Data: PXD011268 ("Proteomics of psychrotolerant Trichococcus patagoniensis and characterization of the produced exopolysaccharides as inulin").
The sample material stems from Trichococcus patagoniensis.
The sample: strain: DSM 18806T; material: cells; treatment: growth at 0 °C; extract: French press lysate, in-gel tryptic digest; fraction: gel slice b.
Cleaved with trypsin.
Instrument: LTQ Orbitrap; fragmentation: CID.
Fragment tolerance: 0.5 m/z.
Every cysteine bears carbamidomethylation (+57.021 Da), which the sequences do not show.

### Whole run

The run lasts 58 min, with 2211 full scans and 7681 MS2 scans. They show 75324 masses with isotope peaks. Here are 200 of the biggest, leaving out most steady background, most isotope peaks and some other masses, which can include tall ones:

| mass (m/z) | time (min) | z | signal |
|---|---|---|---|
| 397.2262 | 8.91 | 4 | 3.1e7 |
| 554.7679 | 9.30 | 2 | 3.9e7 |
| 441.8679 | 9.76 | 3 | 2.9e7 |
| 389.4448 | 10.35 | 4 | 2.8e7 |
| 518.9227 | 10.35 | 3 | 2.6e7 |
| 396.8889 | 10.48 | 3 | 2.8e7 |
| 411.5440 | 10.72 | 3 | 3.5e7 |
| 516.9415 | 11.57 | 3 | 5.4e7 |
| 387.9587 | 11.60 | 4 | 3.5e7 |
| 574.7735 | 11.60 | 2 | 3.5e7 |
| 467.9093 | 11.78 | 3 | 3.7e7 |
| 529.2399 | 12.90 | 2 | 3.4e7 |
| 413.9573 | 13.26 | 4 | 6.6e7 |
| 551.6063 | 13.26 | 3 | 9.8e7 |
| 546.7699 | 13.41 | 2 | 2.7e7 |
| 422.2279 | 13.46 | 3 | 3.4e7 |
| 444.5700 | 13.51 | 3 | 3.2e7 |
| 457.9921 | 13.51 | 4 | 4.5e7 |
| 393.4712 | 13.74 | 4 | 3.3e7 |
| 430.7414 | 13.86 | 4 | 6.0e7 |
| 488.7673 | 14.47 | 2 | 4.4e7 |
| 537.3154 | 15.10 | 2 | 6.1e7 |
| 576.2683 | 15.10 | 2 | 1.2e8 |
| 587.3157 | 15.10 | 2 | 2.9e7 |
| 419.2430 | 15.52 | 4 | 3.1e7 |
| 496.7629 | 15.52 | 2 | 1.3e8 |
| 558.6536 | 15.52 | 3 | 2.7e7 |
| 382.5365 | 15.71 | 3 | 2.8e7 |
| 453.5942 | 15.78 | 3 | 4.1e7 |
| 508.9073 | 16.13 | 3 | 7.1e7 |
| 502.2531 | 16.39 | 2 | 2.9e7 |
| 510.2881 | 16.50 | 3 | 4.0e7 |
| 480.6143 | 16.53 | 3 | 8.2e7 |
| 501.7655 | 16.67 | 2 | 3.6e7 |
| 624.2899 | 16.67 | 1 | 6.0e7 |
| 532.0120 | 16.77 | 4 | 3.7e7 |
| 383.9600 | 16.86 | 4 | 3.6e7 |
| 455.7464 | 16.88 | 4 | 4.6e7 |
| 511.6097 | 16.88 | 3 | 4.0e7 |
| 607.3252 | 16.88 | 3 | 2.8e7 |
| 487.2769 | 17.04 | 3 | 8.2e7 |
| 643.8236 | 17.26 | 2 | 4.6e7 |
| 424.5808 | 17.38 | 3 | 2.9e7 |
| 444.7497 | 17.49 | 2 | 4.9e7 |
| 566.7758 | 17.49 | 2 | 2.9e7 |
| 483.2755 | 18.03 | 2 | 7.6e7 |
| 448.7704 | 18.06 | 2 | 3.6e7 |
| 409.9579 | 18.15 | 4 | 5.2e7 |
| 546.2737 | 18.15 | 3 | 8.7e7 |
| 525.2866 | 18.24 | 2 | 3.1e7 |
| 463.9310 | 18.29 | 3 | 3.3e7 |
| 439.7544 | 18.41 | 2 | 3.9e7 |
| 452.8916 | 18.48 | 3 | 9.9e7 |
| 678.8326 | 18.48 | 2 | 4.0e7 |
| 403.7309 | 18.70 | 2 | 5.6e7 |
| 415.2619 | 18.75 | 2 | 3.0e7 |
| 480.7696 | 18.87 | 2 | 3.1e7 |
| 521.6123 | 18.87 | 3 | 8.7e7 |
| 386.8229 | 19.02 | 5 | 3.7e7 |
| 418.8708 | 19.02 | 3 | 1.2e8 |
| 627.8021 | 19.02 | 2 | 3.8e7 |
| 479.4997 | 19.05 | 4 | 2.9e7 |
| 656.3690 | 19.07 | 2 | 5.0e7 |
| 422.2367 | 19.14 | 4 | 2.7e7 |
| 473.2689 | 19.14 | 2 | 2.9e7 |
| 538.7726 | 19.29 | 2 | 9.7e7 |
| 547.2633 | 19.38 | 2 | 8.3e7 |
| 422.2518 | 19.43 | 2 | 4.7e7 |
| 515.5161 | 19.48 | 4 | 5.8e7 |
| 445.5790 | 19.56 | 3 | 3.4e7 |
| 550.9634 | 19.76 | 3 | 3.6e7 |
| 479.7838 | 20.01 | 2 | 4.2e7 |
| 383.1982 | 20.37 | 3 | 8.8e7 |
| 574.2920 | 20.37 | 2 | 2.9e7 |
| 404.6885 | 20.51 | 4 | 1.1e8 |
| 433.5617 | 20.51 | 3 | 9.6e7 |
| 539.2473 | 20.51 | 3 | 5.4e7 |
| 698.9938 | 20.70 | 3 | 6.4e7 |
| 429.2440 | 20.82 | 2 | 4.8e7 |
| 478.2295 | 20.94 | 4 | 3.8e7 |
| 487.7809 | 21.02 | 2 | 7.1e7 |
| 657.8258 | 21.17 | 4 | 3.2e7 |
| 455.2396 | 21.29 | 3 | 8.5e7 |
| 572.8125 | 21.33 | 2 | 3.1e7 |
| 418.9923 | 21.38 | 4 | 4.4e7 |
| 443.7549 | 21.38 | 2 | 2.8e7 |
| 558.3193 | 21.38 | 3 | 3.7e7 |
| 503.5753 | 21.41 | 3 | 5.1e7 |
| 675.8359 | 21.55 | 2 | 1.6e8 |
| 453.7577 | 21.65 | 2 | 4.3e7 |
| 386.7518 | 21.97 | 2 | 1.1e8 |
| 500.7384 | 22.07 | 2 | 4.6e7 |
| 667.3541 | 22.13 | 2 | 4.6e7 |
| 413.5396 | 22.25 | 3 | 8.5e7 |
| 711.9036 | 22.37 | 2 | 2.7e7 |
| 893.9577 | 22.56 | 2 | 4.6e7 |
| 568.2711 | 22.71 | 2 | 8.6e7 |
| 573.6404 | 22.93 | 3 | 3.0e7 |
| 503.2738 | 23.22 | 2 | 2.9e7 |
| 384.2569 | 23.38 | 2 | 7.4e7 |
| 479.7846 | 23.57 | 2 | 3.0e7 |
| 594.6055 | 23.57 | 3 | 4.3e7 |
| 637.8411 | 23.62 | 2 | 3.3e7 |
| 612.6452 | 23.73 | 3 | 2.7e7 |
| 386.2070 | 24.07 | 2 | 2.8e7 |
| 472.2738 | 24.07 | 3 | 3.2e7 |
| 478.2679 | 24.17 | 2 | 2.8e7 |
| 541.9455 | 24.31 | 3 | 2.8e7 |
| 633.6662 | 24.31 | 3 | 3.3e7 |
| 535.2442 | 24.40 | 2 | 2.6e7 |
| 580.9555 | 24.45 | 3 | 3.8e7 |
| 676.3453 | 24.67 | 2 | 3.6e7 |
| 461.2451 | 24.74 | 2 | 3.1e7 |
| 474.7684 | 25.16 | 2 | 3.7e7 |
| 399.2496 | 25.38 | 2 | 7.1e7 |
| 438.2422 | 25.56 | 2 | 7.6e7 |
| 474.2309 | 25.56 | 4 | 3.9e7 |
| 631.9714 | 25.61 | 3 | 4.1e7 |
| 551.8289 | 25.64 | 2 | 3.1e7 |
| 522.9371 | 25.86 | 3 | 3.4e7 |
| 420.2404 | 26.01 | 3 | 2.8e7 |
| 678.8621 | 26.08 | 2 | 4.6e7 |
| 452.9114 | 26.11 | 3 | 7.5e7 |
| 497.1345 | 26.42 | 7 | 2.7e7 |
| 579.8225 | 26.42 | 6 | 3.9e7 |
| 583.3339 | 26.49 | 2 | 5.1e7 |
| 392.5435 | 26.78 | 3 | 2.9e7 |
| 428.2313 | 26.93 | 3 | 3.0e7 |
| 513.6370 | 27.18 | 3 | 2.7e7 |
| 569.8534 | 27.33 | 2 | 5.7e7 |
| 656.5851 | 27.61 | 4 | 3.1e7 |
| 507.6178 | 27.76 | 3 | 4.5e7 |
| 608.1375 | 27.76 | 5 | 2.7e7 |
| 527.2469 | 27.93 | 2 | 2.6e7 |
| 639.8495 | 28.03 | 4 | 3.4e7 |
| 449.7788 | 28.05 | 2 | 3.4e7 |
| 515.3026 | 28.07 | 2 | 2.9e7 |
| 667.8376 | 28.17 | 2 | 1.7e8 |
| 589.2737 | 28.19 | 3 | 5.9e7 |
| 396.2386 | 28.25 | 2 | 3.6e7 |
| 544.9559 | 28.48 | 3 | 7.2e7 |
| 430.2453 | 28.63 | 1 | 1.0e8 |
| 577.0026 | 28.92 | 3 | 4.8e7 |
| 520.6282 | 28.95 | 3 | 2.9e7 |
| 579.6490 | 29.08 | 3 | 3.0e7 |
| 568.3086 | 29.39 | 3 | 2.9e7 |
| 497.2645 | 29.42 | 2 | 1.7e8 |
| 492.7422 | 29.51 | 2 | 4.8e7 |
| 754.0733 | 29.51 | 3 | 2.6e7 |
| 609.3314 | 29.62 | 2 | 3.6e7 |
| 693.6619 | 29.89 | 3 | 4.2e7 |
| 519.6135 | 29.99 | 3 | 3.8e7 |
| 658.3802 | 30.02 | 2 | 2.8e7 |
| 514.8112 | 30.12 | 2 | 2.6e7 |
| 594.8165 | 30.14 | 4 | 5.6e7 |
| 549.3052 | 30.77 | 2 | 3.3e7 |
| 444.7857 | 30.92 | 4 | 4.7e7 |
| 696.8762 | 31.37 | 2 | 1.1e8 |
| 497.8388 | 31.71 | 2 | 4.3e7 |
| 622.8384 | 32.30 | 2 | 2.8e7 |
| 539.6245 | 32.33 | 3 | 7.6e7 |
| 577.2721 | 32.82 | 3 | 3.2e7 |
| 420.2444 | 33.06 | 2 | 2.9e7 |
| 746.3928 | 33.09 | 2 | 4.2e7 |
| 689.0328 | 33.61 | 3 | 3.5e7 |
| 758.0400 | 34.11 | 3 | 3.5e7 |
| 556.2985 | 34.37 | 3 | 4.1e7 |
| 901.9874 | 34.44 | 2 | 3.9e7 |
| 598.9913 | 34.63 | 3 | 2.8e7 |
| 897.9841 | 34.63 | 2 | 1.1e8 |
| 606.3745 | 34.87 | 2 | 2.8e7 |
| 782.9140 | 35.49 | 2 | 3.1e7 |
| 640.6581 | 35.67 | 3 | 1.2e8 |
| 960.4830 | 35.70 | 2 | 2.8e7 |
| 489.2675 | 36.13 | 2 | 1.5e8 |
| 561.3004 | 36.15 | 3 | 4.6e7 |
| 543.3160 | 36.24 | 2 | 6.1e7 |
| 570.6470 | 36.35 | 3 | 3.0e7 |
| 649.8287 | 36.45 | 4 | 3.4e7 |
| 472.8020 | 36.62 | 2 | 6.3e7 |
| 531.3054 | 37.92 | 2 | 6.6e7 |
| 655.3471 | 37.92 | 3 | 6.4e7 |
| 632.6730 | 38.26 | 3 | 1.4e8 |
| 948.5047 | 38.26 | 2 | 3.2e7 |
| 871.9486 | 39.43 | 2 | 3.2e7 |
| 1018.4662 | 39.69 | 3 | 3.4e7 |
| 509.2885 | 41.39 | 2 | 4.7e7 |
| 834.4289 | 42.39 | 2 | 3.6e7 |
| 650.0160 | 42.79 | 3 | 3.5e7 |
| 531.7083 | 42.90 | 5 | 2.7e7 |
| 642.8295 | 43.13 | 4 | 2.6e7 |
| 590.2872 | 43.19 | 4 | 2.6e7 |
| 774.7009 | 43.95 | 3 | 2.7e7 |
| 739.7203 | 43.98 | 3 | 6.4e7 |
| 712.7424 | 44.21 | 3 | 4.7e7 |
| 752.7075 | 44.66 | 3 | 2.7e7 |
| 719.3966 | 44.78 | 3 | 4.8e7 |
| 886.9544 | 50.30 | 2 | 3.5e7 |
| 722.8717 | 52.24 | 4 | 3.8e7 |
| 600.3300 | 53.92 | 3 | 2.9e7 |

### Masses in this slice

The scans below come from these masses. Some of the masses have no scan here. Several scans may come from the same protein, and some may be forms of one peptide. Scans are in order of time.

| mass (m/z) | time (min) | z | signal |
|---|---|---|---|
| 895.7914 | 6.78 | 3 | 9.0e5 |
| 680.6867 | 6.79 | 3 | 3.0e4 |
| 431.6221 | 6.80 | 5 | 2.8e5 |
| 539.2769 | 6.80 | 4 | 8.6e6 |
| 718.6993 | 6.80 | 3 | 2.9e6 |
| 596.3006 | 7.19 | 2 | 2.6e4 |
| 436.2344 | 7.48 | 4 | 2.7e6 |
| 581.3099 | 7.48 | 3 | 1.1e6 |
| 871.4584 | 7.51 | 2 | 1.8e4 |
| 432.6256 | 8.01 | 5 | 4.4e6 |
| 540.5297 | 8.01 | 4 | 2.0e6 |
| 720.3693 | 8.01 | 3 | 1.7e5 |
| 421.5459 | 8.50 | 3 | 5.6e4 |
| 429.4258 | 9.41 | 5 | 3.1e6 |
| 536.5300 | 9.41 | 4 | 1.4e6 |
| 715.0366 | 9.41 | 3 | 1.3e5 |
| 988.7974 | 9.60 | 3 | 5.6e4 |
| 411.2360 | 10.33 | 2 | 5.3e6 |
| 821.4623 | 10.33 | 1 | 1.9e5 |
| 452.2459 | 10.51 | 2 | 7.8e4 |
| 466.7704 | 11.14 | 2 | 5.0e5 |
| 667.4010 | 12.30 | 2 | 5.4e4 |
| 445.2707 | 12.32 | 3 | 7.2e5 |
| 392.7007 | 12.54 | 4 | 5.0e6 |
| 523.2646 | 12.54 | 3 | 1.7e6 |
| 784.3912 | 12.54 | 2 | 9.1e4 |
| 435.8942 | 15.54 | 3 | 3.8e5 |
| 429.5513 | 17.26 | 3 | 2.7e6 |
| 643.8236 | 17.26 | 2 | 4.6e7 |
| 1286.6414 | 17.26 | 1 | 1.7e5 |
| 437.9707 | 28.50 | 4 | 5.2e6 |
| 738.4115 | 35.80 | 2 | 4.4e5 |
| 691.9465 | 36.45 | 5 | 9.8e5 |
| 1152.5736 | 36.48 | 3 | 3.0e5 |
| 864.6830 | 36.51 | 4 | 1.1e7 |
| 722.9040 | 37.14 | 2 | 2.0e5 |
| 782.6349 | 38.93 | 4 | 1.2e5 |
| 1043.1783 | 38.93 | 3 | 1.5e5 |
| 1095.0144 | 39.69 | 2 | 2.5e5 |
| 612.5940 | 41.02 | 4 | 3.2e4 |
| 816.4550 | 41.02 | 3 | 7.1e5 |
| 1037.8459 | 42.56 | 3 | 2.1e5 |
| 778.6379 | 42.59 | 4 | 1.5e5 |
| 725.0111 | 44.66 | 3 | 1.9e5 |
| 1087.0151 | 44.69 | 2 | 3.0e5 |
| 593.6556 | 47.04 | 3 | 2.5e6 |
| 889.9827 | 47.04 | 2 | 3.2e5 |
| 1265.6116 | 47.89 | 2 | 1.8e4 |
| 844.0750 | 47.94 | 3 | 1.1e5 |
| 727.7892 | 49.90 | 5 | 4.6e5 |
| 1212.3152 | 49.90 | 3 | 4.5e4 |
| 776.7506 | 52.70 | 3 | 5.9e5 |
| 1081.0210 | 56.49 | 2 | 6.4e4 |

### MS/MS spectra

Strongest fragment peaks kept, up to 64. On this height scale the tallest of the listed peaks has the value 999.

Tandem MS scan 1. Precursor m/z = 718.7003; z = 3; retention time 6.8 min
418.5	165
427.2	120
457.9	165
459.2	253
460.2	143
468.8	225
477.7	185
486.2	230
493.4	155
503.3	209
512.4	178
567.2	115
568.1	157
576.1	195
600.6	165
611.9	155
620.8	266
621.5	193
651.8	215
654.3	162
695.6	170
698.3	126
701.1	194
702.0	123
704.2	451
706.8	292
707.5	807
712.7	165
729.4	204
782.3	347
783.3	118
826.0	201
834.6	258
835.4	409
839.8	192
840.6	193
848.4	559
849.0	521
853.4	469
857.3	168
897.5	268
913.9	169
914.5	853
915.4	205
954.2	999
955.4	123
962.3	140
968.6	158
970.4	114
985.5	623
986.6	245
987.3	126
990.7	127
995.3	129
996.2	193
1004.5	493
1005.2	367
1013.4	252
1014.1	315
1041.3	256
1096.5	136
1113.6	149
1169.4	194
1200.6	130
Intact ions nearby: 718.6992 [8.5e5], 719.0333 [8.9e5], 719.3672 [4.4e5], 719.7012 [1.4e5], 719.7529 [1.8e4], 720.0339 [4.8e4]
Labelled peaks: 459.2 [y4] | 729.4 [y6] | 857.3 [y7] | 914.5 [y8] | 985.5 [y9] | 493.4 [y9++] | 1113.6 [y10] | 1200.6 [y11] | 651.8 [y12++] | 486.2 [b4] | 654.3 [b6] | 782.3 [b7] | 853.4 [b8] | 427.2 [b8++] | 477.7 [b9++] | 620.8 [b12++] | 848.4 [b16++] | 954.2 [b18++] | 1004.5 [b19++] | 512.4 [b10-H2O++] | 611.9 [b12-H2O++] | 835.4 [y16++ or b8-H2O] | 783.3 [b7 isotope] | 915.4 [y8 isotope] | 986.6 [y9 isotope]
ID: NTNRPAQATSQAGQNRPNTK
Reliability: secure, 99%

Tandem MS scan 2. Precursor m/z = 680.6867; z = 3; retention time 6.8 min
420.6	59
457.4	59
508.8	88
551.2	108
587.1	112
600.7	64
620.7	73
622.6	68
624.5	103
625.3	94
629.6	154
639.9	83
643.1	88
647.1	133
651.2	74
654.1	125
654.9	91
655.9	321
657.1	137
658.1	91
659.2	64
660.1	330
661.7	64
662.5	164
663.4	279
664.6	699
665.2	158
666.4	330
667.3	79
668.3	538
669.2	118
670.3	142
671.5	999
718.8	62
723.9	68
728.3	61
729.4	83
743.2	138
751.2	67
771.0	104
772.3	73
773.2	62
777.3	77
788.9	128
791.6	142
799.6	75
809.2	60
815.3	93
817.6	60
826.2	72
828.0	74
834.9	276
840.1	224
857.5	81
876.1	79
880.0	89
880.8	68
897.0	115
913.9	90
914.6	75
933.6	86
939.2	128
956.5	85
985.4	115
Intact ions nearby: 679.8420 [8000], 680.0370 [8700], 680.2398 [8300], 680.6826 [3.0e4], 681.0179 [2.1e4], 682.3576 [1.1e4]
Against scan 1, this peptide measures about 114.04 Da lighter. Recurring here: scan 1's y6, y7 and y9. Moved by the same mass, divided by the ion's charge: that scan's b7 to 668.3 (b6 here), b16++ to 791.6 (b15++ here), b18++ to 897.0 (b17++ here).
Labelled peaks: 729.4 [y6] | 857.5 [y7] | 985.4 [y9] | 600.7 [y11++] | 834.9 [y16++] | 668.3 [b6] | 791.6 [b15++] | 840.1 [b16++] | 897.0 [b17++] | 669.2 [b6 isotope]
ID: TNRPAQATSQAGQNRPNTK
Reliability: secure, 99%

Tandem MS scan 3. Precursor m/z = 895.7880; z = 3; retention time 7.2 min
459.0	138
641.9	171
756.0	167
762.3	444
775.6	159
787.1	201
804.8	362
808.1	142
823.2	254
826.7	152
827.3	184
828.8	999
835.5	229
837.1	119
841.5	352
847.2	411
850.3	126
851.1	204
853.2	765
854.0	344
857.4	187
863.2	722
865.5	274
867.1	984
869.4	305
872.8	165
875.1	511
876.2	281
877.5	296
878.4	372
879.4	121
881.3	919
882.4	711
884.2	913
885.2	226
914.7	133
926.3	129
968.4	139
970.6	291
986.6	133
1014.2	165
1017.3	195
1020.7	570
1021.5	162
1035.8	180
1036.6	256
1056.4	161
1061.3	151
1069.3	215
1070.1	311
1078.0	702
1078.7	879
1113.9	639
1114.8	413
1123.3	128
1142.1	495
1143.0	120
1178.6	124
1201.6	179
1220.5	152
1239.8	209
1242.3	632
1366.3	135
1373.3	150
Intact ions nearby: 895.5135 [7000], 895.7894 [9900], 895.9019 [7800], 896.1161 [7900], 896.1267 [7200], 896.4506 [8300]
Labelled peaks: 986.6 [y9] | 1201.6 [y11] | 787.1 [y15++] | 835.5 [y16++] | 970.6 [y18++] | 1078.0 [y20++] | 1142.1 [y21++] | 804.8 [y22+++] | 1242.3 [y23++] | 828.8 [y23+++] | 914.7 [b18++] | 1113.9 [b21++] | 775.6 [b22+++] | 847.2 [b24+++] | 968.4 [y9-H2O]
ID: TTAEKNTNRPAQATSQAGQN[Deamidated]RPNTK
Reliability: outside chance, 30%
Next best: TTAEKNTNRPAQATSQAGQ[Deamidated]NRPNTK (outside chance, 25%); TTAEKNTNRPAQATSQ[Deamidated]AGQNRPNTK (outside chance, 20%); TTAEKNTNRPAQATSQAGQNRPN[Deamidated]TK (outside chance, 15%)

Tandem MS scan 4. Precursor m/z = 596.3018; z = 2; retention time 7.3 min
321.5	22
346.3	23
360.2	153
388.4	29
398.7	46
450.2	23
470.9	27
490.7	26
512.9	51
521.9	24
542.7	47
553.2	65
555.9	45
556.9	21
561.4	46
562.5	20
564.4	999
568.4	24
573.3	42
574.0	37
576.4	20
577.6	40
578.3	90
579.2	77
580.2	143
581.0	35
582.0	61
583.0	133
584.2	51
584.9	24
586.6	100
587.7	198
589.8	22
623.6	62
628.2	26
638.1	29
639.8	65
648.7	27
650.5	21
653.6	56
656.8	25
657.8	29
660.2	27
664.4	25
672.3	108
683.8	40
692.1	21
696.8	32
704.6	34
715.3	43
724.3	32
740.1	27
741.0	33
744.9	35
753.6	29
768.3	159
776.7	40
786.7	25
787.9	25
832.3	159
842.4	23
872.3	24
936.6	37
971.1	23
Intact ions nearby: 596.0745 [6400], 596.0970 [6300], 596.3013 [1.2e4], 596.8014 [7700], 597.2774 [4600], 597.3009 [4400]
Labelled peaks: 360.2 [y3] | 936.6 [y8] | 832.3 [b7] | 672.3 [y6-H2O]
ID: VRVM[Oxidation]TNDQGR
Reliability: uncertain, 60%

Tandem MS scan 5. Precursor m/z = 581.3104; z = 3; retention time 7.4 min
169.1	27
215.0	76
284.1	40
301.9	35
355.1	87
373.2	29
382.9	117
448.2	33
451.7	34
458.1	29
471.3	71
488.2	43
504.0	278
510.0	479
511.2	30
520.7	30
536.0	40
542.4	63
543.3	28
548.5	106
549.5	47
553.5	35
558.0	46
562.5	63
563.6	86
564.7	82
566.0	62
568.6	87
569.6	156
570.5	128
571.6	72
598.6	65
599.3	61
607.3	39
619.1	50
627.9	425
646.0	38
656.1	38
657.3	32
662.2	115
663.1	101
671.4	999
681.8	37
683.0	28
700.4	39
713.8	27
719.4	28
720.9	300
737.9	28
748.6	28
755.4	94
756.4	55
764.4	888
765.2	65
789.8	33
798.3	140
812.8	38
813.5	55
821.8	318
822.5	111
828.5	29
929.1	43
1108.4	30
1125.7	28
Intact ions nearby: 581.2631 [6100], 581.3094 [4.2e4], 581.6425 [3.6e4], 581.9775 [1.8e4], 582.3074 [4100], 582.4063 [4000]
Labelled peaks: 471.3 [y4] | 599.3 [y5] | 828.5 [y7] | 627.9 [y11++] | 671.4 [y12++] | 720.9 [y13++] | 764.4 [y14++] | 510.0 [y14+++] | 821.8 [y15++] | 548.5 [y15+++] | 215.0 [b2] | 488.2 [b5] | 798.3 [b15++] | 755.4 [y14-H2O++] | 563.6 [b11-H2O++ or b11-NH3++]
ID: VDSVSPNKSNDKPVQK
Reliability: secure, 99%

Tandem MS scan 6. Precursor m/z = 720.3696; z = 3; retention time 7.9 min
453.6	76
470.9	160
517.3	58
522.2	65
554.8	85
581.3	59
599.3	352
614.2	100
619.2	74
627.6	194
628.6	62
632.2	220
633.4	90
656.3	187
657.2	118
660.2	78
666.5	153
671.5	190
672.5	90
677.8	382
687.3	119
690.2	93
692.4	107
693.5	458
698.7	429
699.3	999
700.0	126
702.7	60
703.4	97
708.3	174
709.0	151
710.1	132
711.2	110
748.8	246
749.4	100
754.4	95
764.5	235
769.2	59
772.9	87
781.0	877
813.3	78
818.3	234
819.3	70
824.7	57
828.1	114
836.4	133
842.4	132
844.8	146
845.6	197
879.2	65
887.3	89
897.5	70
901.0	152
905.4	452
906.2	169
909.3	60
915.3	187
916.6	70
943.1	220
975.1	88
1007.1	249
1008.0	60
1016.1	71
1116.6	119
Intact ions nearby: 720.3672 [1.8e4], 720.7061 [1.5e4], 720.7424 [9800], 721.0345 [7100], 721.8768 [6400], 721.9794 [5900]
Relative to scan 5, this peptide measures about 417.18 Da heavier. The peaks in common include that scan's y5 and y14++. Shifted by that mass, divided by the ion's charge: scan 5's b2 to 632.2 (b5 here), b5 to 905.4 (b8 here), b15++ to 1007.1 (b18++ here).
Labelled peaks: 599.3 [y5] | 915.3 [y8] | 522.2 [y9++] | 764.5 [y14++] | 632.2 [b5] | 818.3 [b7] | 905.4 [b8] | 1116.6 [b10] | 666.5 [b12++] | 781.0 [b14++] | 844.8 [b15++] | 943.1 [b17++] | 1007.1 [b18++] | 887.3 [b8-H2O] | 671.5 [y12++ or y18+++] | 819.3 [b7 isotope] | 906.2 [b8 isotope]
ID: M[Oxidation]NRVDSVSPNKSNDKPVQK
Reliability: secure, 99%

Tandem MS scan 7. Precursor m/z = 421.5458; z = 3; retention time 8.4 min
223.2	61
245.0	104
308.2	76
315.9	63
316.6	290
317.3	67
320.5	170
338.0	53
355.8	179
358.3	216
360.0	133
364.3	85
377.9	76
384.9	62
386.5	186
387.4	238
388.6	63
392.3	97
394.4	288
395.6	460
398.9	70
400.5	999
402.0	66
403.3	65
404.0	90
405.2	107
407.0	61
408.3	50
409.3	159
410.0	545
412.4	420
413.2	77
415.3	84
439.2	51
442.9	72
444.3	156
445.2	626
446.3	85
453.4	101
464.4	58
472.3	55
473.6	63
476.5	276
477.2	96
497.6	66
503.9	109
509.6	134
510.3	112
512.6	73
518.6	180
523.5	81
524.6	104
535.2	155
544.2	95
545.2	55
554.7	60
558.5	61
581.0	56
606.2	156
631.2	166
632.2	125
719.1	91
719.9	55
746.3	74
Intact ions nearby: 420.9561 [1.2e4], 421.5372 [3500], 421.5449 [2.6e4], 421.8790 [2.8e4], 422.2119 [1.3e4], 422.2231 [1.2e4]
Labelled peaks: 358.3 [y3] | 445.2 [y4] | 544.2 [y5] | 631.2 [y6] | 746.3 [y7] | 719.1 [b6] | 360.0 [b6++] | 410.0 [b7++] | 453.4 [b8++] | 245.0 [b2-NH3] | 444.3 [b8-H2O++] | 316.6 [b5++ or y6++] | 446.3 [y4 isotope] | 719.9 [b6 isotope]
ID: M[Oxidation]NRVDSVSPNK
Reliability: secure, 99%

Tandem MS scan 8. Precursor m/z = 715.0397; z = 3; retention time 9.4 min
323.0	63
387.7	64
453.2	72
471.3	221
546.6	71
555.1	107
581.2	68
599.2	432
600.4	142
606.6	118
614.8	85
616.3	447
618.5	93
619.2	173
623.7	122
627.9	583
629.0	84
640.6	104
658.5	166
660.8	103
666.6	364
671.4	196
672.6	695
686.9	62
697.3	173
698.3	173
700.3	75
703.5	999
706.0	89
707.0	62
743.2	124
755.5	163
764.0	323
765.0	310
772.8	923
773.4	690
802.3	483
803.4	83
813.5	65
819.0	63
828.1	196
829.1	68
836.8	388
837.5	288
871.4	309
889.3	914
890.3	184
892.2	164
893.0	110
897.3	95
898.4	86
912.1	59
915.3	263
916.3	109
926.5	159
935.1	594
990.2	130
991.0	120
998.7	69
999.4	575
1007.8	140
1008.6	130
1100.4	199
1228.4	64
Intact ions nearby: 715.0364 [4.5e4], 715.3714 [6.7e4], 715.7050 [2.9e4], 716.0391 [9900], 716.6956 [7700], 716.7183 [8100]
Relative to scan 6, this peptide measures about 15.99 Da lighter. Recurring here: that scan's y5 and y8. Moved by the same mass, divided by the ion's charge: scan 6's b5 to 616.3, b7 to 802.3, b8 to 889.3, b10 to 1100.4, b12++ to 658.5.
Labelled peaks: 471.3 [y4] | 599.2 [y5] | 915.3 [y8] | 627.9 [y11++] | 871.4 [y16++] | 616.3 [b5] | 802.3 [b7] | 889.3 [b8] | 1100.4 [b10] | 1228.4 [b11] | 614.8 [b11++] | 658.5 [b12++] | 772.8 [b14++] | 836.8 [b15++] | 935.1 [b17++] | 623.7 [b17+++] | 999.4 [b18++] | 666.6 [b18+++] | 453.2 [y4-H2O] | 697.3 [y6-NH3] | 897.3 [y8-H2O] | 755.5 [y14-H2O++] | 671.4 [y12++ or y18+++] | 764.0 [b14-H2O++ or y14++] | 600.4 [y5 isotope] | 803.4 [b7 isotope] | 890.3 [b8 isotope] | 916.3 [y8 isotope]
ID: MNRVDSVSPNKSNDKPVQK
Reliability: secure, 99%

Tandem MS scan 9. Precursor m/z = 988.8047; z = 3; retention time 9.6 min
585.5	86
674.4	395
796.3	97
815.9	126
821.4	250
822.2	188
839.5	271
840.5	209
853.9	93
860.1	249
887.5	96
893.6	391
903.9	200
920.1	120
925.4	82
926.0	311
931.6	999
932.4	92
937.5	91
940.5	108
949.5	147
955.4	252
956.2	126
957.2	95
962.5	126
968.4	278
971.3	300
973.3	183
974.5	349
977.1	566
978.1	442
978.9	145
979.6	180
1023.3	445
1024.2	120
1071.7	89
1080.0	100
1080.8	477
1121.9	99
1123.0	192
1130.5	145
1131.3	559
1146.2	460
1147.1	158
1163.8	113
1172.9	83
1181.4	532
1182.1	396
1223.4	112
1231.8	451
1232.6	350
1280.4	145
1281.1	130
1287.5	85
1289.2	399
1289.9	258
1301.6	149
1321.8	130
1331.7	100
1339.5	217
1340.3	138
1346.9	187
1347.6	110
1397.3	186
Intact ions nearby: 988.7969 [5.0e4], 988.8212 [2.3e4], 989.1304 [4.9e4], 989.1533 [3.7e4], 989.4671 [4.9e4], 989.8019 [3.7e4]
Labelled peaks: 674.4 [y7] | 974.5 [y10] | 796.3 [y15++] | 903.9 [y17++] | 1023.3 [y20++] | 1080.8 [y21++] | 1131.3 [y22++] | 1181.4 [y23++] | 1289.2 [y25++] | 1339.5 [y26++] | 893.6 [y26+++] | 931.6 [y27+++] | 955.4 [y28+++] | 1146.2 [b22++]
ID: TANTNTTTNAPAKSNRPSYGQN[Deamidated]SGGSNPR
Reliability: favoured, 75%
Next best: TANTNTTTNAPAKSNRPSYGQ[Deamidated]NSGGSNPR (outside chance, 10%)

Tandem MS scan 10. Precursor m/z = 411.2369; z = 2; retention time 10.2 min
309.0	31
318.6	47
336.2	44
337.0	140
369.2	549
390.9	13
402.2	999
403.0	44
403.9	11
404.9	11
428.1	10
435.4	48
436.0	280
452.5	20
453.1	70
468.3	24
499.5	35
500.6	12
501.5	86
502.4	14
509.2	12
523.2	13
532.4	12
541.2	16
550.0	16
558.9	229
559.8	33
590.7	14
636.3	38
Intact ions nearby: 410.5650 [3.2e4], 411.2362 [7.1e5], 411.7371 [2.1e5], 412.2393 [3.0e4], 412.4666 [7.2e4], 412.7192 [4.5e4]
Labelled peaks: 369.2 [y3] | 468.3 [y4] | 636.3 [y6] | 318.6 [y6++] | 453.1 [b5] | 336.2 [b4-H2O] | 337.0 [b4-NH3] | 435.4 [b5-H2O] | 402.2 [parent-H2O++]
ID: QGPAVPPR
Reliability: secure, 98%

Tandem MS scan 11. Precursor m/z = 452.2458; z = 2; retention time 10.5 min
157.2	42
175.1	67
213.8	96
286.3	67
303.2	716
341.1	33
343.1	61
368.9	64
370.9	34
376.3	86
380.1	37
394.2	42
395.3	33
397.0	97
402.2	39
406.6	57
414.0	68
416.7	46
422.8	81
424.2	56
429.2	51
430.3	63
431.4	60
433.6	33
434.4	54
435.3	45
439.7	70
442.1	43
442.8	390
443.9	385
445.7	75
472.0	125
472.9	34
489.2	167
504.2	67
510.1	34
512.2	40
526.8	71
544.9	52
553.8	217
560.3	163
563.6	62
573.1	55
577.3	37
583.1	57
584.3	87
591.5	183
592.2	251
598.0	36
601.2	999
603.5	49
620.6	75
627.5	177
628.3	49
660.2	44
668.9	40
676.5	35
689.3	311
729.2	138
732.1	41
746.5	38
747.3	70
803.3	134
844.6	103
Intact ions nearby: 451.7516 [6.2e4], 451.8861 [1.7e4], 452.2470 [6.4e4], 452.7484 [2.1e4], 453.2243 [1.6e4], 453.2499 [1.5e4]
Labelled peaks: 175.1 [y1] | 303.2 [y2] | 747.3 [y6] | 341.1 [b3] | 472.0 [b4] | 601.2 [b5] | 729.2 [b6] | 584.3 [b5-NH3] | 442.8 [parent-H2O++] | 472.9 [b4 isotope]
ID: RALMEQR
Reliability: secure, 99%

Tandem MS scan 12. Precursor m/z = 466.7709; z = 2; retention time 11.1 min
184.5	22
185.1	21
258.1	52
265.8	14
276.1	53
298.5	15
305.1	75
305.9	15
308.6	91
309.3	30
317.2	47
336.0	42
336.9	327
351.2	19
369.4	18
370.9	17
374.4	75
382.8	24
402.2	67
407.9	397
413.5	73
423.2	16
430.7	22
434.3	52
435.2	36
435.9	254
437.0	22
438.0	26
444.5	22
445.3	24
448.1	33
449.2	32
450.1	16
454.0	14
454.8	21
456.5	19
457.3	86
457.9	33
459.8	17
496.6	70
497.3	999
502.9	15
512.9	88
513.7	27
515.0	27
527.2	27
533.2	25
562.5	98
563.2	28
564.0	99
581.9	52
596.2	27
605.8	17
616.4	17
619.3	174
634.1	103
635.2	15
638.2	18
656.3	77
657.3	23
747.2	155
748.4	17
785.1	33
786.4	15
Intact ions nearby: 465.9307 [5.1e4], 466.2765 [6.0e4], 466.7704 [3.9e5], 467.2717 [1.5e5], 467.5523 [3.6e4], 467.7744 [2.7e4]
Labelled peaks: 497.3 [y4] | 596.2 [y5] | 336.9 [b4] | 435.9 [b5] | 533.2 [b6] | 747.2 [y7-NH3] | 515.0 [b6-H2O] | 457.3 [parent-H2O++] | 437.0 [b5 isotope] | 748.4 [y7-NH3 isotope]
ID: [Gln->pyro-Glu]-QGPAVPPRK
Reliability: probable, 95%

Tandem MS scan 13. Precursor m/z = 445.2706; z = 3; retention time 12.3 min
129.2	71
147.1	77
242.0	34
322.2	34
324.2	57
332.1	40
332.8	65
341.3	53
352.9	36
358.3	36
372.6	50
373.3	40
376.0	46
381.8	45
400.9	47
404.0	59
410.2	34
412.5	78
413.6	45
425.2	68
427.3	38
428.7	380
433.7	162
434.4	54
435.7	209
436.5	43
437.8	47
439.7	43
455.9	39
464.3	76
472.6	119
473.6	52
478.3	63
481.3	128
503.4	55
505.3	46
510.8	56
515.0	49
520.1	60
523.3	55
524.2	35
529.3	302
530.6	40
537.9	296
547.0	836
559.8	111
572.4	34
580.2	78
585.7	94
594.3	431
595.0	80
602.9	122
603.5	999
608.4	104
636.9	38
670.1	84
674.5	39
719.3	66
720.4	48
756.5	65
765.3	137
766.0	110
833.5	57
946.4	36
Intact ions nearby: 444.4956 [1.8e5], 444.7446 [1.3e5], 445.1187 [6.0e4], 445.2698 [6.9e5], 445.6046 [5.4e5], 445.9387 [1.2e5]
Labelled peaks: 147.1 [y1] | 373.3 [y3] | 478.3 [y8++] | 547.0 [y9++] | 603.5 [y10++] | 332.8 [b5++] | 481.3 [b8++] | 594.3 [b10++] | 472.6 [b8-H2O++ or b8-NH3++] | 537.9 [b9++ or y9-H2O++]
ID: KLHREPAEIIK
Reliability: secure, 99%

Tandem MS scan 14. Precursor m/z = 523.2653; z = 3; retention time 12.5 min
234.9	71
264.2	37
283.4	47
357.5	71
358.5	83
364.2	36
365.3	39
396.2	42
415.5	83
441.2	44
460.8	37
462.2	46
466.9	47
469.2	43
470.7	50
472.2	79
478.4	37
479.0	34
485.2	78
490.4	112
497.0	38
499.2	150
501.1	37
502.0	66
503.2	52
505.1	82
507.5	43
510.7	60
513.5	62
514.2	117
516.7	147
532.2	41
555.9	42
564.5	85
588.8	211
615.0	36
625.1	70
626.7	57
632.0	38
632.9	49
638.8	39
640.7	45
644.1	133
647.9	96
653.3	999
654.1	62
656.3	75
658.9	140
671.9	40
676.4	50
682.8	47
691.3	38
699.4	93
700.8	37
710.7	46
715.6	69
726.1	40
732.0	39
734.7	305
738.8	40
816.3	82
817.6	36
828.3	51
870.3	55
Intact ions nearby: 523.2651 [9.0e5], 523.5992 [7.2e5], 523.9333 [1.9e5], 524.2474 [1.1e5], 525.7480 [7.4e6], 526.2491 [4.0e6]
Labelled peaks: 699.4 [y6] | 588.8 [y10++] | 653.3 [y11++] | 734.7 [y12++] | 490.4 [y12+++] | 658.9 [b11-H2O++] | 364.2 [a3]
ID: VYEYANEHKISSK
Reliability: secure, 99%

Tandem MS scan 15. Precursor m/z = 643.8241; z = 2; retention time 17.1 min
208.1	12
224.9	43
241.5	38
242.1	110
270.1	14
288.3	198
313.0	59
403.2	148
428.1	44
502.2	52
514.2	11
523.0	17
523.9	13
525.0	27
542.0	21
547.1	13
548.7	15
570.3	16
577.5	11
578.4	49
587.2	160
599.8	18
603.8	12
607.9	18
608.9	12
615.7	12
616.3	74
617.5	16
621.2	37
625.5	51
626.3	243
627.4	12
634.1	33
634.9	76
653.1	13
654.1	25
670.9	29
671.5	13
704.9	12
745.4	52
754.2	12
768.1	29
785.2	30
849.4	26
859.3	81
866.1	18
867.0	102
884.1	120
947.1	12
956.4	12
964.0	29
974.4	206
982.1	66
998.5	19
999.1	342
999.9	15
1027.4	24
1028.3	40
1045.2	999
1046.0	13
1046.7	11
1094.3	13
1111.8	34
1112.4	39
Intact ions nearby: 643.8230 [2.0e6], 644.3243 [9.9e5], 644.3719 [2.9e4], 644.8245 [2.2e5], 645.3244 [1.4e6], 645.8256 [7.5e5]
Labelled peaks: 288.3 [y2] | 403.2 [y3] | 502.2 [y4] | 616.3 [y5] | 745.4 [y6] | 859.3 [y7] | 974.4 [y8] | 1045.2 [y9] | 587.2 [y10++] | 242.1 [b2] | 313.0 [b3] | 428.1 [b4] | 542.0 [b5] | 785.2 [b7] | 884.1 [b8] | 999.1 [b9] | 1112.4 [b10] | 1027.4 [y9-H2O] | 1028.3 [y9-NH3] | 224.9 [b2-NH3] | 525.0 [b5-NH3] | 654.1 [b6-NH3] | 768.1 [b7-NH3] | 634.9 [parent-H2O++] | 1046.0 [y9 isotope]
ID: IQADNENVDIR
Reliability: secure, 99%

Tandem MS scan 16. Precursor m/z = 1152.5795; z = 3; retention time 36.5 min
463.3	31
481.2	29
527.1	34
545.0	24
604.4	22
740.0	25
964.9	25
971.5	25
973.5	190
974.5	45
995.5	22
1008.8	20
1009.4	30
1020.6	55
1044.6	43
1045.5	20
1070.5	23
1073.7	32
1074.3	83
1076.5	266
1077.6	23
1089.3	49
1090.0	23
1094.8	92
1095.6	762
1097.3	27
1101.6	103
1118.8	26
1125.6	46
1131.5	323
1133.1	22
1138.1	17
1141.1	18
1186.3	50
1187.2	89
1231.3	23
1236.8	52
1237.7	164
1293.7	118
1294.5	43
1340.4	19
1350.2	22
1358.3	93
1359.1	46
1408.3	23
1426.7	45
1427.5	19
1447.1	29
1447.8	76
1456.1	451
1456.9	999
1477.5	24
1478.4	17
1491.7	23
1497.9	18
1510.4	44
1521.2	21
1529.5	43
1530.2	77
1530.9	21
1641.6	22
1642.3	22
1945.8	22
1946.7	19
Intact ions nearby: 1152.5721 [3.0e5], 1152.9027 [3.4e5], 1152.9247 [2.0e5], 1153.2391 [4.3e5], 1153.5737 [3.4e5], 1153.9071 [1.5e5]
Labelled peaks: 604.4 [y5] | 995.5 [y8] | 1945.8 [y17] | 973.5 [y17++] | 1044.6 [y19++] | 1101.6 [y20++] | 1293.7 [y24++] | 1358.3 [y25++] | 1456.1 [y27++] | 1095.6 [y31+++] | 1231.3 [b25++] | 1426.7 [b28++] | 1641.6 [b32++] | 1076.5 [y9-H2O or y30+++] | 1094.8 [b32+++ or y9] | 1946.7 [y17 isotope]
ID: TAGPAM[Oxidation]PVEITGLNAAPQAGDHFVVFEDEKTAR
Reliability: secure, 99%

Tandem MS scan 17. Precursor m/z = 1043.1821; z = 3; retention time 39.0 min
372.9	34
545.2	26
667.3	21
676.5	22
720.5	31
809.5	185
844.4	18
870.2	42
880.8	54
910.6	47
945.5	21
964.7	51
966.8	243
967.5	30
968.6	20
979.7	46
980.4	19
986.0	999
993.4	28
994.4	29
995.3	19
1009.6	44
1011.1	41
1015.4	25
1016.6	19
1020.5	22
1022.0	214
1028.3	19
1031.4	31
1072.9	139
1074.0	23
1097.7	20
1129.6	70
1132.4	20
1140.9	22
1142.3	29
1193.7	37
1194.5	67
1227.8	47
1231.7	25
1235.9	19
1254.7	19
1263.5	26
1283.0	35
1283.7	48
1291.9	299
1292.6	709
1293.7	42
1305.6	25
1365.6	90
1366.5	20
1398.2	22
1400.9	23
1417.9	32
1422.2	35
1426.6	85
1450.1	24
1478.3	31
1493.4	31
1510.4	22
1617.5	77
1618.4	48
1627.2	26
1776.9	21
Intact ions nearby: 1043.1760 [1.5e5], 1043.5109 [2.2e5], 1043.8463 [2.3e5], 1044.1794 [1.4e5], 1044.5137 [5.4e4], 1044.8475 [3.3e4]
Relative to scan 16, this peptide measures about 328.19 Da lighter. The peaks in common include scan 16's b28++. Moved by the same mass, divided by the ion's charge: that scan's y8 to 667.3 (y5 here), y17++ to 809.5 (y14++ here), y24++ to 1129.6 (y21++ here), y31+++ to 986.0 (y28+++ here).
Labelled peaks: 667.3 [y5] | 809.5 [y14++] | 1022.0 [y19++] | 1072.9 [y20++] | 1129.6 [y21++] | 1292.6 [y24++] | 1365.6 [y25++] | 966.8 [y27+++] | 1478.3 [y28++] | 986.0 [y28+++] | 545.2 [b6] | 1254.7 [b13] | 720.5 [b15++] | 1426.6 [b28++]
ID: TAGPAM[Oxidation]PVEITGLNAAPQAGDHFVVFEDEK
Reliability: secure, 99%

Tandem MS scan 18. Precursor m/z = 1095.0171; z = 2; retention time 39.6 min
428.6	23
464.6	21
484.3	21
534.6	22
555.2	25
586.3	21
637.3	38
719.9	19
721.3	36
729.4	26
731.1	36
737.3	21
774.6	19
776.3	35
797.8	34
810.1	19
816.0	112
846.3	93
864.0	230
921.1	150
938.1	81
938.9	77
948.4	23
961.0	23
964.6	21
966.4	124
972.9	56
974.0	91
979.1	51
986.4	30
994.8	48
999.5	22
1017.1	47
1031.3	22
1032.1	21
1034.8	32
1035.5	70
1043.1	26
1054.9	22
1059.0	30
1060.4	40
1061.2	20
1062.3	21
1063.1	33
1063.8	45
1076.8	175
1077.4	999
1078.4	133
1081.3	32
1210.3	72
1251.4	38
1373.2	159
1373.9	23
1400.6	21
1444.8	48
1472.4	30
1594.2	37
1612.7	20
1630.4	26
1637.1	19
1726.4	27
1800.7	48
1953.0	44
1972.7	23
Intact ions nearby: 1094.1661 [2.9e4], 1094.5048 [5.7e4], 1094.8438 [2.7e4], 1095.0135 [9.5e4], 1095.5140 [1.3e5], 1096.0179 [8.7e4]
Labelled peaks: 555.2 [y10++] | 1210.3 [y11] | 1373.2 [y12] | 1472.4 [y13] | 974.0 [y17++] | 816.0 [b7] | 979.1 [b8] | 1062.3 [b9-H2O] | 1726.4 [b15-NH3]
ID: ELPETFVYTDGM[Oxidation]NVMEVAK
Reliability: favoured, 80%
Next best: ELPETFVYTDGMNVM[Oxidation]EVAK (outside chance, 10%)

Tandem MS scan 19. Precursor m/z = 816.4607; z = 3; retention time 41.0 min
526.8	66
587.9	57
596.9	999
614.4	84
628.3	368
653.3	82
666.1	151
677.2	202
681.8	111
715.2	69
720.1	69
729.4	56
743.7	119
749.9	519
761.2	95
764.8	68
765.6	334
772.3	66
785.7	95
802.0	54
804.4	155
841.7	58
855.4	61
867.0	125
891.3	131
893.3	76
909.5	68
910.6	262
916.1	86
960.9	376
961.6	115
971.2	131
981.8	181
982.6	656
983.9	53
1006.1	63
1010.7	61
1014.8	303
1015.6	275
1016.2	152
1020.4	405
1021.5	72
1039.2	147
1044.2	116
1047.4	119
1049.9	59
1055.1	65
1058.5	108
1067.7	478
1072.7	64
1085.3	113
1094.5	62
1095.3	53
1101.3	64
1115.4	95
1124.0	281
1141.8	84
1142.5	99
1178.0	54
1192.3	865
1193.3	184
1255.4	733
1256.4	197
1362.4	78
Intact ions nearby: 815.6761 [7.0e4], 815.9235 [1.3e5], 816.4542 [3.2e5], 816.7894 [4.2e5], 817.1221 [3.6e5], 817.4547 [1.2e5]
Labelled peaks: 666.1 [y6] | 893.3 [y8] | 1192.3 [y11] | 596.9 [y11++] | 653.3 [y12++] | 1362.4 [y13] | 681.8 [y13++] | 867.0 [y16++] | 910.6 [y17++] | 960.9 [y18++] | 1039.2 [y20++] | 1067.7 [y21++] | 1124.0 [y22++] | 749.9 [y22+++] | 715.2 [b8] | 1085.3 [b11] | 1255.4 [b13] | 677.2 [b14++] | 720.1 [b15++] | 841.7 [b17++] | 891.3 [b18++] | 1049.9 [b21-H2O++] | 1141.8 [b23-H2O++] | 628.3 [b13++ or b7] | 1193.3 [y11 isotope] | 1256.4 [b13 isotope]
ID: SILGGVTSEKIGLPSDQVATYLAK
Reliability: secure, 99%

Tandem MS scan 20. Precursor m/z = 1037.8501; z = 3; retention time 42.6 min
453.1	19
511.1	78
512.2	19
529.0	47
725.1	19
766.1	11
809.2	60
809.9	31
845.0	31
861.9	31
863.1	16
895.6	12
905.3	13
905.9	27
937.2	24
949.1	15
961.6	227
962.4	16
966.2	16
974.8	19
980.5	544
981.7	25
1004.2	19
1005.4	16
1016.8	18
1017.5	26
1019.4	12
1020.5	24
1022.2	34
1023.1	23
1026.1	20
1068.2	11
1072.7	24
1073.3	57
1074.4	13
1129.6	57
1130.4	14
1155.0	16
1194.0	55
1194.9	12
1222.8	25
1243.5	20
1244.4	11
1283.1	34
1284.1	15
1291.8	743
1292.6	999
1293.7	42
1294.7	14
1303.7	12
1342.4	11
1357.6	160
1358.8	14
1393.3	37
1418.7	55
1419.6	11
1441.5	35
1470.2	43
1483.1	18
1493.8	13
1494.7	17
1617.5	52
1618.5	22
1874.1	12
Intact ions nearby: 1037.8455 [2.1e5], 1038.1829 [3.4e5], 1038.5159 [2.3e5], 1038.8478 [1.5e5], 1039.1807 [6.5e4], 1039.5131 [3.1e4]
Compared with scan 17, this peptide measures about 16.00 Da lighter. The peaks in common include that scan's y20++, y21++ and y24++. Moved by the same mass, divided by the ion's charge: that scan's b28++ to 1418.7, y25++ to 1357.6, y27+++ to 961.6, y28++ to 1470.2, y28+++ to 980.5.
Labelled peaks: 845.0 [y15++] | 1073.3 [y20++] | 1129.6 [y21++] | 1194.0 [y22++] | 1243.5 [y23++] | 1292.6 [y24++] | 861.9 [y24+++] | 1357.6 [y25++] | 1393.3 [y26++] | 961.6 [y27+++] | 1470.2 [y28++] | 980.5 [y28+++] | 1418.7 [b28++] | 1283.1 [y24-H2O++] | 511.1 [b6-H2O] | 512.2 [b6-H2O isotope]
ID: TAGPAMPVEITGLNAAPQAGDHFVVFEDEK
Reliability: secure, 99%

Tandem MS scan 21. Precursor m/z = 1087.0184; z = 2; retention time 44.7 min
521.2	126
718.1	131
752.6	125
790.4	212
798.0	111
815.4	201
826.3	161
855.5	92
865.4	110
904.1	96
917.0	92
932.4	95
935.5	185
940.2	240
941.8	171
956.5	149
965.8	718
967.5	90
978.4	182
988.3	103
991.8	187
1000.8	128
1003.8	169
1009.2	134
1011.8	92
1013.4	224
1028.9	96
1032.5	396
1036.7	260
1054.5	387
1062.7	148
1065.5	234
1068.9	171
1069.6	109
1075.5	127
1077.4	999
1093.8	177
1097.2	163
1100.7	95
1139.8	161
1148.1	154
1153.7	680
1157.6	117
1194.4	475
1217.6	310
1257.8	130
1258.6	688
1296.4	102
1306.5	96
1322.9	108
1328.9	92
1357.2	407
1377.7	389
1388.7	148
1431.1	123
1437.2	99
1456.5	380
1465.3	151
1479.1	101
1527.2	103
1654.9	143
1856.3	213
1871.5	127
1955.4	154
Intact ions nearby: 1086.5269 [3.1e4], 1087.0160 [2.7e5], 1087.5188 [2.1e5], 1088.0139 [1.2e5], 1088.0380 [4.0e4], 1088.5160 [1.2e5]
Labelled peaks: 790.4 [y7] | 978.4 [y9] | 1194.4 [y11] | 1357.2 [y12] | 1456.5 [y13] | 965.8 [y17++]
ID: ELPETFVYTDGMNVMEVAK
Reliability: secure, 99%

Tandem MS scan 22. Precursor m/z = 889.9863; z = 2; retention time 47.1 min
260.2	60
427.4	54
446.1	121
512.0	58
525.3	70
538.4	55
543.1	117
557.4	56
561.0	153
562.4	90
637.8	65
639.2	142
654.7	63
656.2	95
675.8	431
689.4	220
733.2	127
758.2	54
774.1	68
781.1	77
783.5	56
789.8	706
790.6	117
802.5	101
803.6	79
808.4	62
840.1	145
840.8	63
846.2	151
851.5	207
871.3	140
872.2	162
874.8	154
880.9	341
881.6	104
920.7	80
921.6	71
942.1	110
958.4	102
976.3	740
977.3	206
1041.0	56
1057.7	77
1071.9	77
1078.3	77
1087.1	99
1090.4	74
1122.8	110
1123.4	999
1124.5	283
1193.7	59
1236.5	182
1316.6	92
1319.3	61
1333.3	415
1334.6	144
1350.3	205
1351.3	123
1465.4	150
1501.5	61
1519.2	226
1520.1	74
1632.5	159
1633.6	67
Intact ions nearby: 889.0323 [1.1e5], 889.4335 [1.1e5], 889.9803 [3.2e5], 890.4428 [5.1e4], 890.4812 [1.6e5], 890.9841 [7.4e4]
Labelled peaks: 260.2 [y2] | 446.1 [y4] | 561.0 [y5] | 689.4 [y6] | 802.5 [y7] | 976.3 [y9] | 1123.4 [y10] | 562.4 [y10++] | 1236.5 [y11] | 1350.3 [y12] | 675.8 [y12++] | 1465.4 [y13] | 733.2 [y13++] | 789.8 [y14++] | 840.1 [y15++] | 543.1 [b5] | 656.2 [b6] | 1090.4 [b10] | 1333.3 [b12] | 1632.5 [b15] | 871.3 [y8-H2O] | 639.2 [b6-NH3] | 1501.5 [b14-H2O] | 872.2 [b8-H2O or y8-NH3] | 880.9 [parent-H2O++] | 881.6 [parent-NH3++] | 1124.5 [y10 isotope] | 1351.3 [y12 isotope] | 1633.6 [b15 isotope]
ID: VTLDNLFSSLKDGELK
Reliability: secure, 99%

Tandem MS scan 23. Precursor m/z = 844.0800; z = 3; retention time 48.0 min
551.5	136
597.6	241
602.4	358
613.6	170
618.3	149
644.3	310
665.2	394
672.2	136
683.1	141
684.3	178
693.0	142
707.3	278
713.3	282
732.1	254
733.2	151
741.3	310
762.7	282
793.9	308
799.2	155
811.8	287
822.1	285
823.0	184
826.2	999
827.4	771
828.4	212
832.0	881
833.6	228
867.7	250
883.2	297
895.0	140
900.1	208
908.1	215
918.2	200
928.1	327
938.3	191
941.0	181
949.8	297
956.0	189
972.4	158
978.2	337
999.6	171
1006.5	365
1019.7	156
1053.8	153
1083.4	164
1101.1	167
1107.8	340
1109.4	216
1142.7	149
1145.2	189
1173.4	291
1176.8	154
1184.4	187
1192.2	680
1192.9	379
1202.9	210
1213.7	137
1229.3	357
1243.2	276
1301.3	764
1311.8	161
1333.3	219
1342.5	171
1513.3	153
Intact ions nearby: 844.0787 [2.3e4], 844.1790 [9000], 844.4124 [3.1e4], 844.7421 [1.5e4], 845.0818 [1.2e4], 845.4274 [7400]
Labelled peaks: 665.2 [y7] | 1229.3 [y12] | 693.0 [y14++] | 949.8 [y19++] | 1006.5 [y20++] | 1145.2 [b11] | 1301.3 [b13] | 1107.8 [b22++] | 1142.7 [b23++] | 1192.2 [b24++]
ID: STSNEIVDDALGVINSSYGM[Oxidation]GSAVK
Reliability: probable, 90%

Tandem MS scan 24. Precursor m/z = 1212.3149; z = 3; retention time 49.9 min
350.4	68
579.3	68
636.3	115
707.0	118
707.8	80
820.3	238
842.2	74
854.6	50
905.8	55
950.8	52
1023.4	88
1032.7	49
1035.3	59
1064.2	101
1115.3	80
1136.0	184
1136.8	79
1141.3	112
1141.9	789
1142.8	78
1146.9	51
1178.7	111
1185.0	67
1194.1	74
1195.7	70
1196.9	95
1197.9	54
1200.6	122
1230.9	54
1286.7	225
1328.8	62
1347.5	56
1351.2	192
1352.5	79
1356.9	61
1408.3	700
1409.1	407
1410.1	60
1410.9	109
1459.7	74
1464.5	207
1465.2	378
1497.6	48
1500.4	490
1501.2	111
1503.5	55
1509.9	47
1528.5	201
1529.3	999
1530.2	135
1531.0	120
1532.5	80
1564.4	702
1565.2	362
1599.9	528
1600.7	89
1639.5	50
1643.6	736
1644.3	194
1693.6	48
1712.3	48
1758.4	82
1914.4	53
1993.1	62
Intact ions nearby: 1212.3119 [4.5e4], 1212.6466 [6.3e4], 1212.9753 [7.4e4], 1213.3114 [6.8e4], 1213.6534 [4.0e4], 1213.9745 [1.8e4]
Labelled peaks: 1136.0 [y22++] | 1286.7 [y25++] | 1351.2 [y26++] | 1408.3 [y27++] | 1465.2 [y28++] | 1500.4 [y29++] | 1528.5 [y30++] | 1564.4 [y31++] | 1599.9 [y32++] | 1643.6 [y33++] | 1141.9 [y34+++] | 636.3 [b7] | 707.0 [b8] | 820.3 [b9] | 1993.1 [b21] | 1032.7 [b22++] | 1497.6 [b30++] | 1347.5 [b14-NH3] | 1023.4 [b22-H2O++] | 1035.3 [a11]
ID: IVHSAAGAINESDVTLAAASNAIMIGFNVRPTPQAK
Reliability: probable, 90%

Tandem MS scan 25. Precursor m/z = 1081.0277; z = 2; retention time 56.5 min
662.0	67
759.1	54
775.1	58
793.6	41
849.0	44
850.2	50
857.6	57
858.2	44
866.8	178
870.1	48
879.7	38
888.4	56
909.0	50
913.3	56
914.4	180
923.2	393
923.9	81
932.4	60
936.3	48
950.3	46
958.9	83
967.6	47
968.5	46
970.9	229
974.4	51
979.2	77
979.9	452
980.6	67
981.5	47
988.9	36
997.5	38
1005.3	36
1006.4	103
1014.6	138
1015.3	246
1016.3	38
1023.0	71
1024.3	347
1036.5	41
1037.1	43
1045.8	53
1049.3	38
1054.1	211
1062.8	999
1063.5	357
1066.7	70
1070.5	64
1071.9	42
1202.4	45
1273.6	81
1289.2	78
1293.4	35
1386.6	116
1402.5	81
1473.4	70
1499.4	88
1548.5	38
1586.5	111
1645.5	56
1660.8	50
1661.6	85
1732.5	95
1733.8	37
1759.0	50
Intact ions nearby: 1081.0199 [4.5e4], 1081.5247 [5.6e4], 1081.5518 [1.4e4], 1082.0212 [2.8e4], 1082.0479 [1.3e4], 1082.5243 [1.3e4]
Labelled peaks: none
ID: not identified

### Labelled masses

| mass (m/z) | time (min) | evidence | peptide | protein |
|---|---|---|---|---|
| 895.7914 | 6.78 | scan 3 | TTAEKNTNRPAQATSQAGQN[Deamidated]RPNTK (site uncertain) | infB |
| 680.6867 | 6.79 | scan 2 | TNRPAQATSQAGQNRPNTK | infB |
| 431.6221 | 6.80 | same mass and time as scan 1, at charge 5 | NTNRPAQATSQAGQNRPNTK | infB |
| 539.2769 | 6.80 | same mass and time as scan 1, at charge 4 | NTNRPAQATSQAGQNRPNTK | infB |
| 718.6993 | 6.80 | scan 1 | NTNRPAQATSQAGQNRPNTK | infB |
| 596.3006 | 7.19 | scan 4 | VRVM[Oxidation]TNDQGR (uncertain) | infB, if the peptide is right |
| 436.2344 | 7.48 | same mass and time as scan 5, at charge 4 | VDSVSPNKSNDKPVQK | infB |
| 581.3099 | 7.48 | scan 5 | VDSVSPNKSNDKPVQK | infB |
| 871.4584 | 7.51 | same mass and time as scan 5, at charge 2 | VDSVSPNKSNDKPVQK | infB |
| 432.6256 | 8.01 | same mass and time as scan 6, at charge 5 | M[Oxidation]NRVDSVSPNKSNDKPVQK | infB |
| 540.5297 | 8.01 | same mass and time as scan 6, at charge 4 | M[Oxidation]NRVDSVSPNKSNDKPVQK | infB |
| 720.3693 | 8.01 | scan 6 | M[Oxidation]NRVDSVSPNKSNDKPVQK | infB |
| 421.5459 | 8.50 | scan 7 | M[Oxidation]NRVDSVSPNK | infB |
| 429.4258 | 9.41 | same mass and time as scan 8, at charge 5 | MNRVDSVSPNKSNDKPVQK | infB |
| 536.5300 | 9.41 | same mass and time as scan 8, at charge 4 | MNRVDSVSPNKSNDKPVQK | infB |
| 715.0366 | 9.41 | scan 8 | MNRVDSVSPNKSNDKPVQK | infB |
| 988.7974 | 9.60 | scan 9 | TANTNTTTNAPAKSNRPSYGQN[Deamidated]SGGSNPR (site uncertain) | infB |
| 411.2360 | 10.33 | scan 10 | QGPAVPPR | infB |
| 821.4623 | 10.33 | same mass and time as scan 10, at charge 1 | QGPAVPPR | infB |
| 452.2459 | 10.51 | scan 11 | RALMEQR | infB |
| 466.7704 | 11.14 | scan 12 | [Gln->pyro-Glu]-QGPAVPPRK | infB |
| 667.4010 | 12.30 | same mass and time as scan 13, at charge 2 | KLHREPAEIIK | infB |
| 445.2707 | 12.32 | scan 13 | KLHREPAEIIK | infB |
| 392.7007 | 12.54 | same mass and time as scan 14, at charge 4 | VYEYANEHKISSK | infB |
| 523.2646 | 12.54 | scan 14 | VYEYANEHKISSK | infB |
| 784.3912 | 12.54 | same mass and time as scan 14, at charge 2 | VYEYANEHKISSK | infB |
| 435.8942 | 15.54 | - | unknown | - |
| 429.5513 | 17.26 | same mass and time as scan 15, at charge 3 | IQADNENVDIR | infB |
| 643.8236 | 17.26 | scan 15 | IQADNENVDIR | infB |
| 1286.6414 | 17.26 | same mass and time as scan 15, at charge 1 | IQADNENVDIR | infB |
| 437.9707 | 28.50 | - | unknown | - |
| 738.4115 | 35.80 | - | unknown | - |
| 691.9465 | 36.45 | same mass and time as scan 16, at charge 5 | TAGPAM[Oxidation]PVEITGLNAAPQAGDHFVVFEDEKTAR | infB |
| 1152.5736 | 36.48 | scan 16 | TAGPAM[Oxidation]PVEITGLNAAPQAGDHFVVFEDEKTAR | infB |
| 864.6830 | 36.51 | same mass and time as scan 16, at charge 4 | TAGPAM[Oxidation]PVEITGLNAAPQAGDHFVVFEDEKTAR | infB |
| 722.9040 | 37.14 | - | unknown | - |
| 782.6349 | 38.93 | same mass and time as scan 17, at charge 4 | TAGPAM[Oxidation]PVEITGLNAAPQAGDHFVVFEDEK | infB |
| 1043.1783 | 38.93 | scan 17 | TAGPAM[Oxidation]PVEITGLNAAPQAGDHFVVFEDEK | infB |
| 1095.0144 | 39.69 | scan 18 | ELPETFVYTDGM[Oxidation]NVMEVAK (site uncertain) | infB |
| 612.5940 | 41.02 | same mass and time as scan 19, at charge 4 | SILGGVTSEKIGLPSDQVATYLAK | Cell elongation-specific peptidoglycan D,D-transpeptidase (A0A2T5ILE0) |
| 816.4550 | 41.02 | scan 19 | SILGGVTSEKIGLPSDQVATYLAK | Cell elongation-specific peptidoglycan D,D-transpeptidase (A0A2T5ILE0) |
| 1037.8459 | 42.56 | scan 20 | TAGPAMPVEITGLNAAPQAGDHFVVFEDEK | infB |
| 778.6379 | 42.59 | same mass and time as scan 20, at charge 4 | TAGPAMPVEITGLNAAPQAGDHFVVFEDEK | infB |
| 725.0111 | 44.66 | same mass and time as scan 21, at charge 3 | ELPETFVYTDGMNVMEVAK | infB |
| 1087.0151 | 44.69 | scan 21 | ELPETFVYTDGMNVMEVAK | infB |
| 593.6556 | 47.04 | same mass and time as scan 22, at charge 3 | VTLDNLFSSLKDGELK | infB |
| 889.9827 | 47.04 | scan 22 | VTLDNLFSSLKDGELK | infB |
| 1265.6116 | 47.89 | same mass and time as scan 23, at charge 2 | STSNEIVDDALGVINSSYGM[Oxidation]GSAVK | Cell elongation-specific peptidoglycan D,D-transpeptidase (A0A2T5ILE0) |
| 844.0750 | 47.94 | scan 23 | STSNEIVDDALGVINSSYGM[Oxidation]GSAVK | Cell elongation-specific peptidoglycan D,D-transpeptidase (A0A2T5ILE0) |
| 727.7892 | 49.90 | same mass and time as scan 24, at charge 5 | IVHSAAGAINESDVTLAAASNAIMIGFNVRPTPQAK | infB |
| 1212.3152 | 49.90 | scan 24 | IVHSAAGAINESDVTLAAASNAIMIGFNVRPTPQAK | infB |
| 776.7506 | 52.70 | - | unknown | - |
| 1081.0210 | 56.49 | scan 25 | unknown | - |

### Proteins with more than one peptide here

- Scans 1, 2, 3, 5, 6, 7, 8, 9, 10, 11, 12, 13, 14, 15, 16, 17, 18, 20, 21, 22 and 24: 18 peptides of Translation initiation factor IF-2 (infB, A0A2T5IKA0). These scans cover residues 6-18, 123-195, 222-230, 233-262, 549-581, 590-596, 602-617 and 650-696 of its 817 residues. Scan 4 may belong here too.
- Scans 19 and 23: 2 peptides of Cell elongation-specific peptidoglycan D,D-transpeptidase (C8U37_10711, A0A2T5ILE0). These scans cover residues 231-254 and 359-383 of its 682 residues.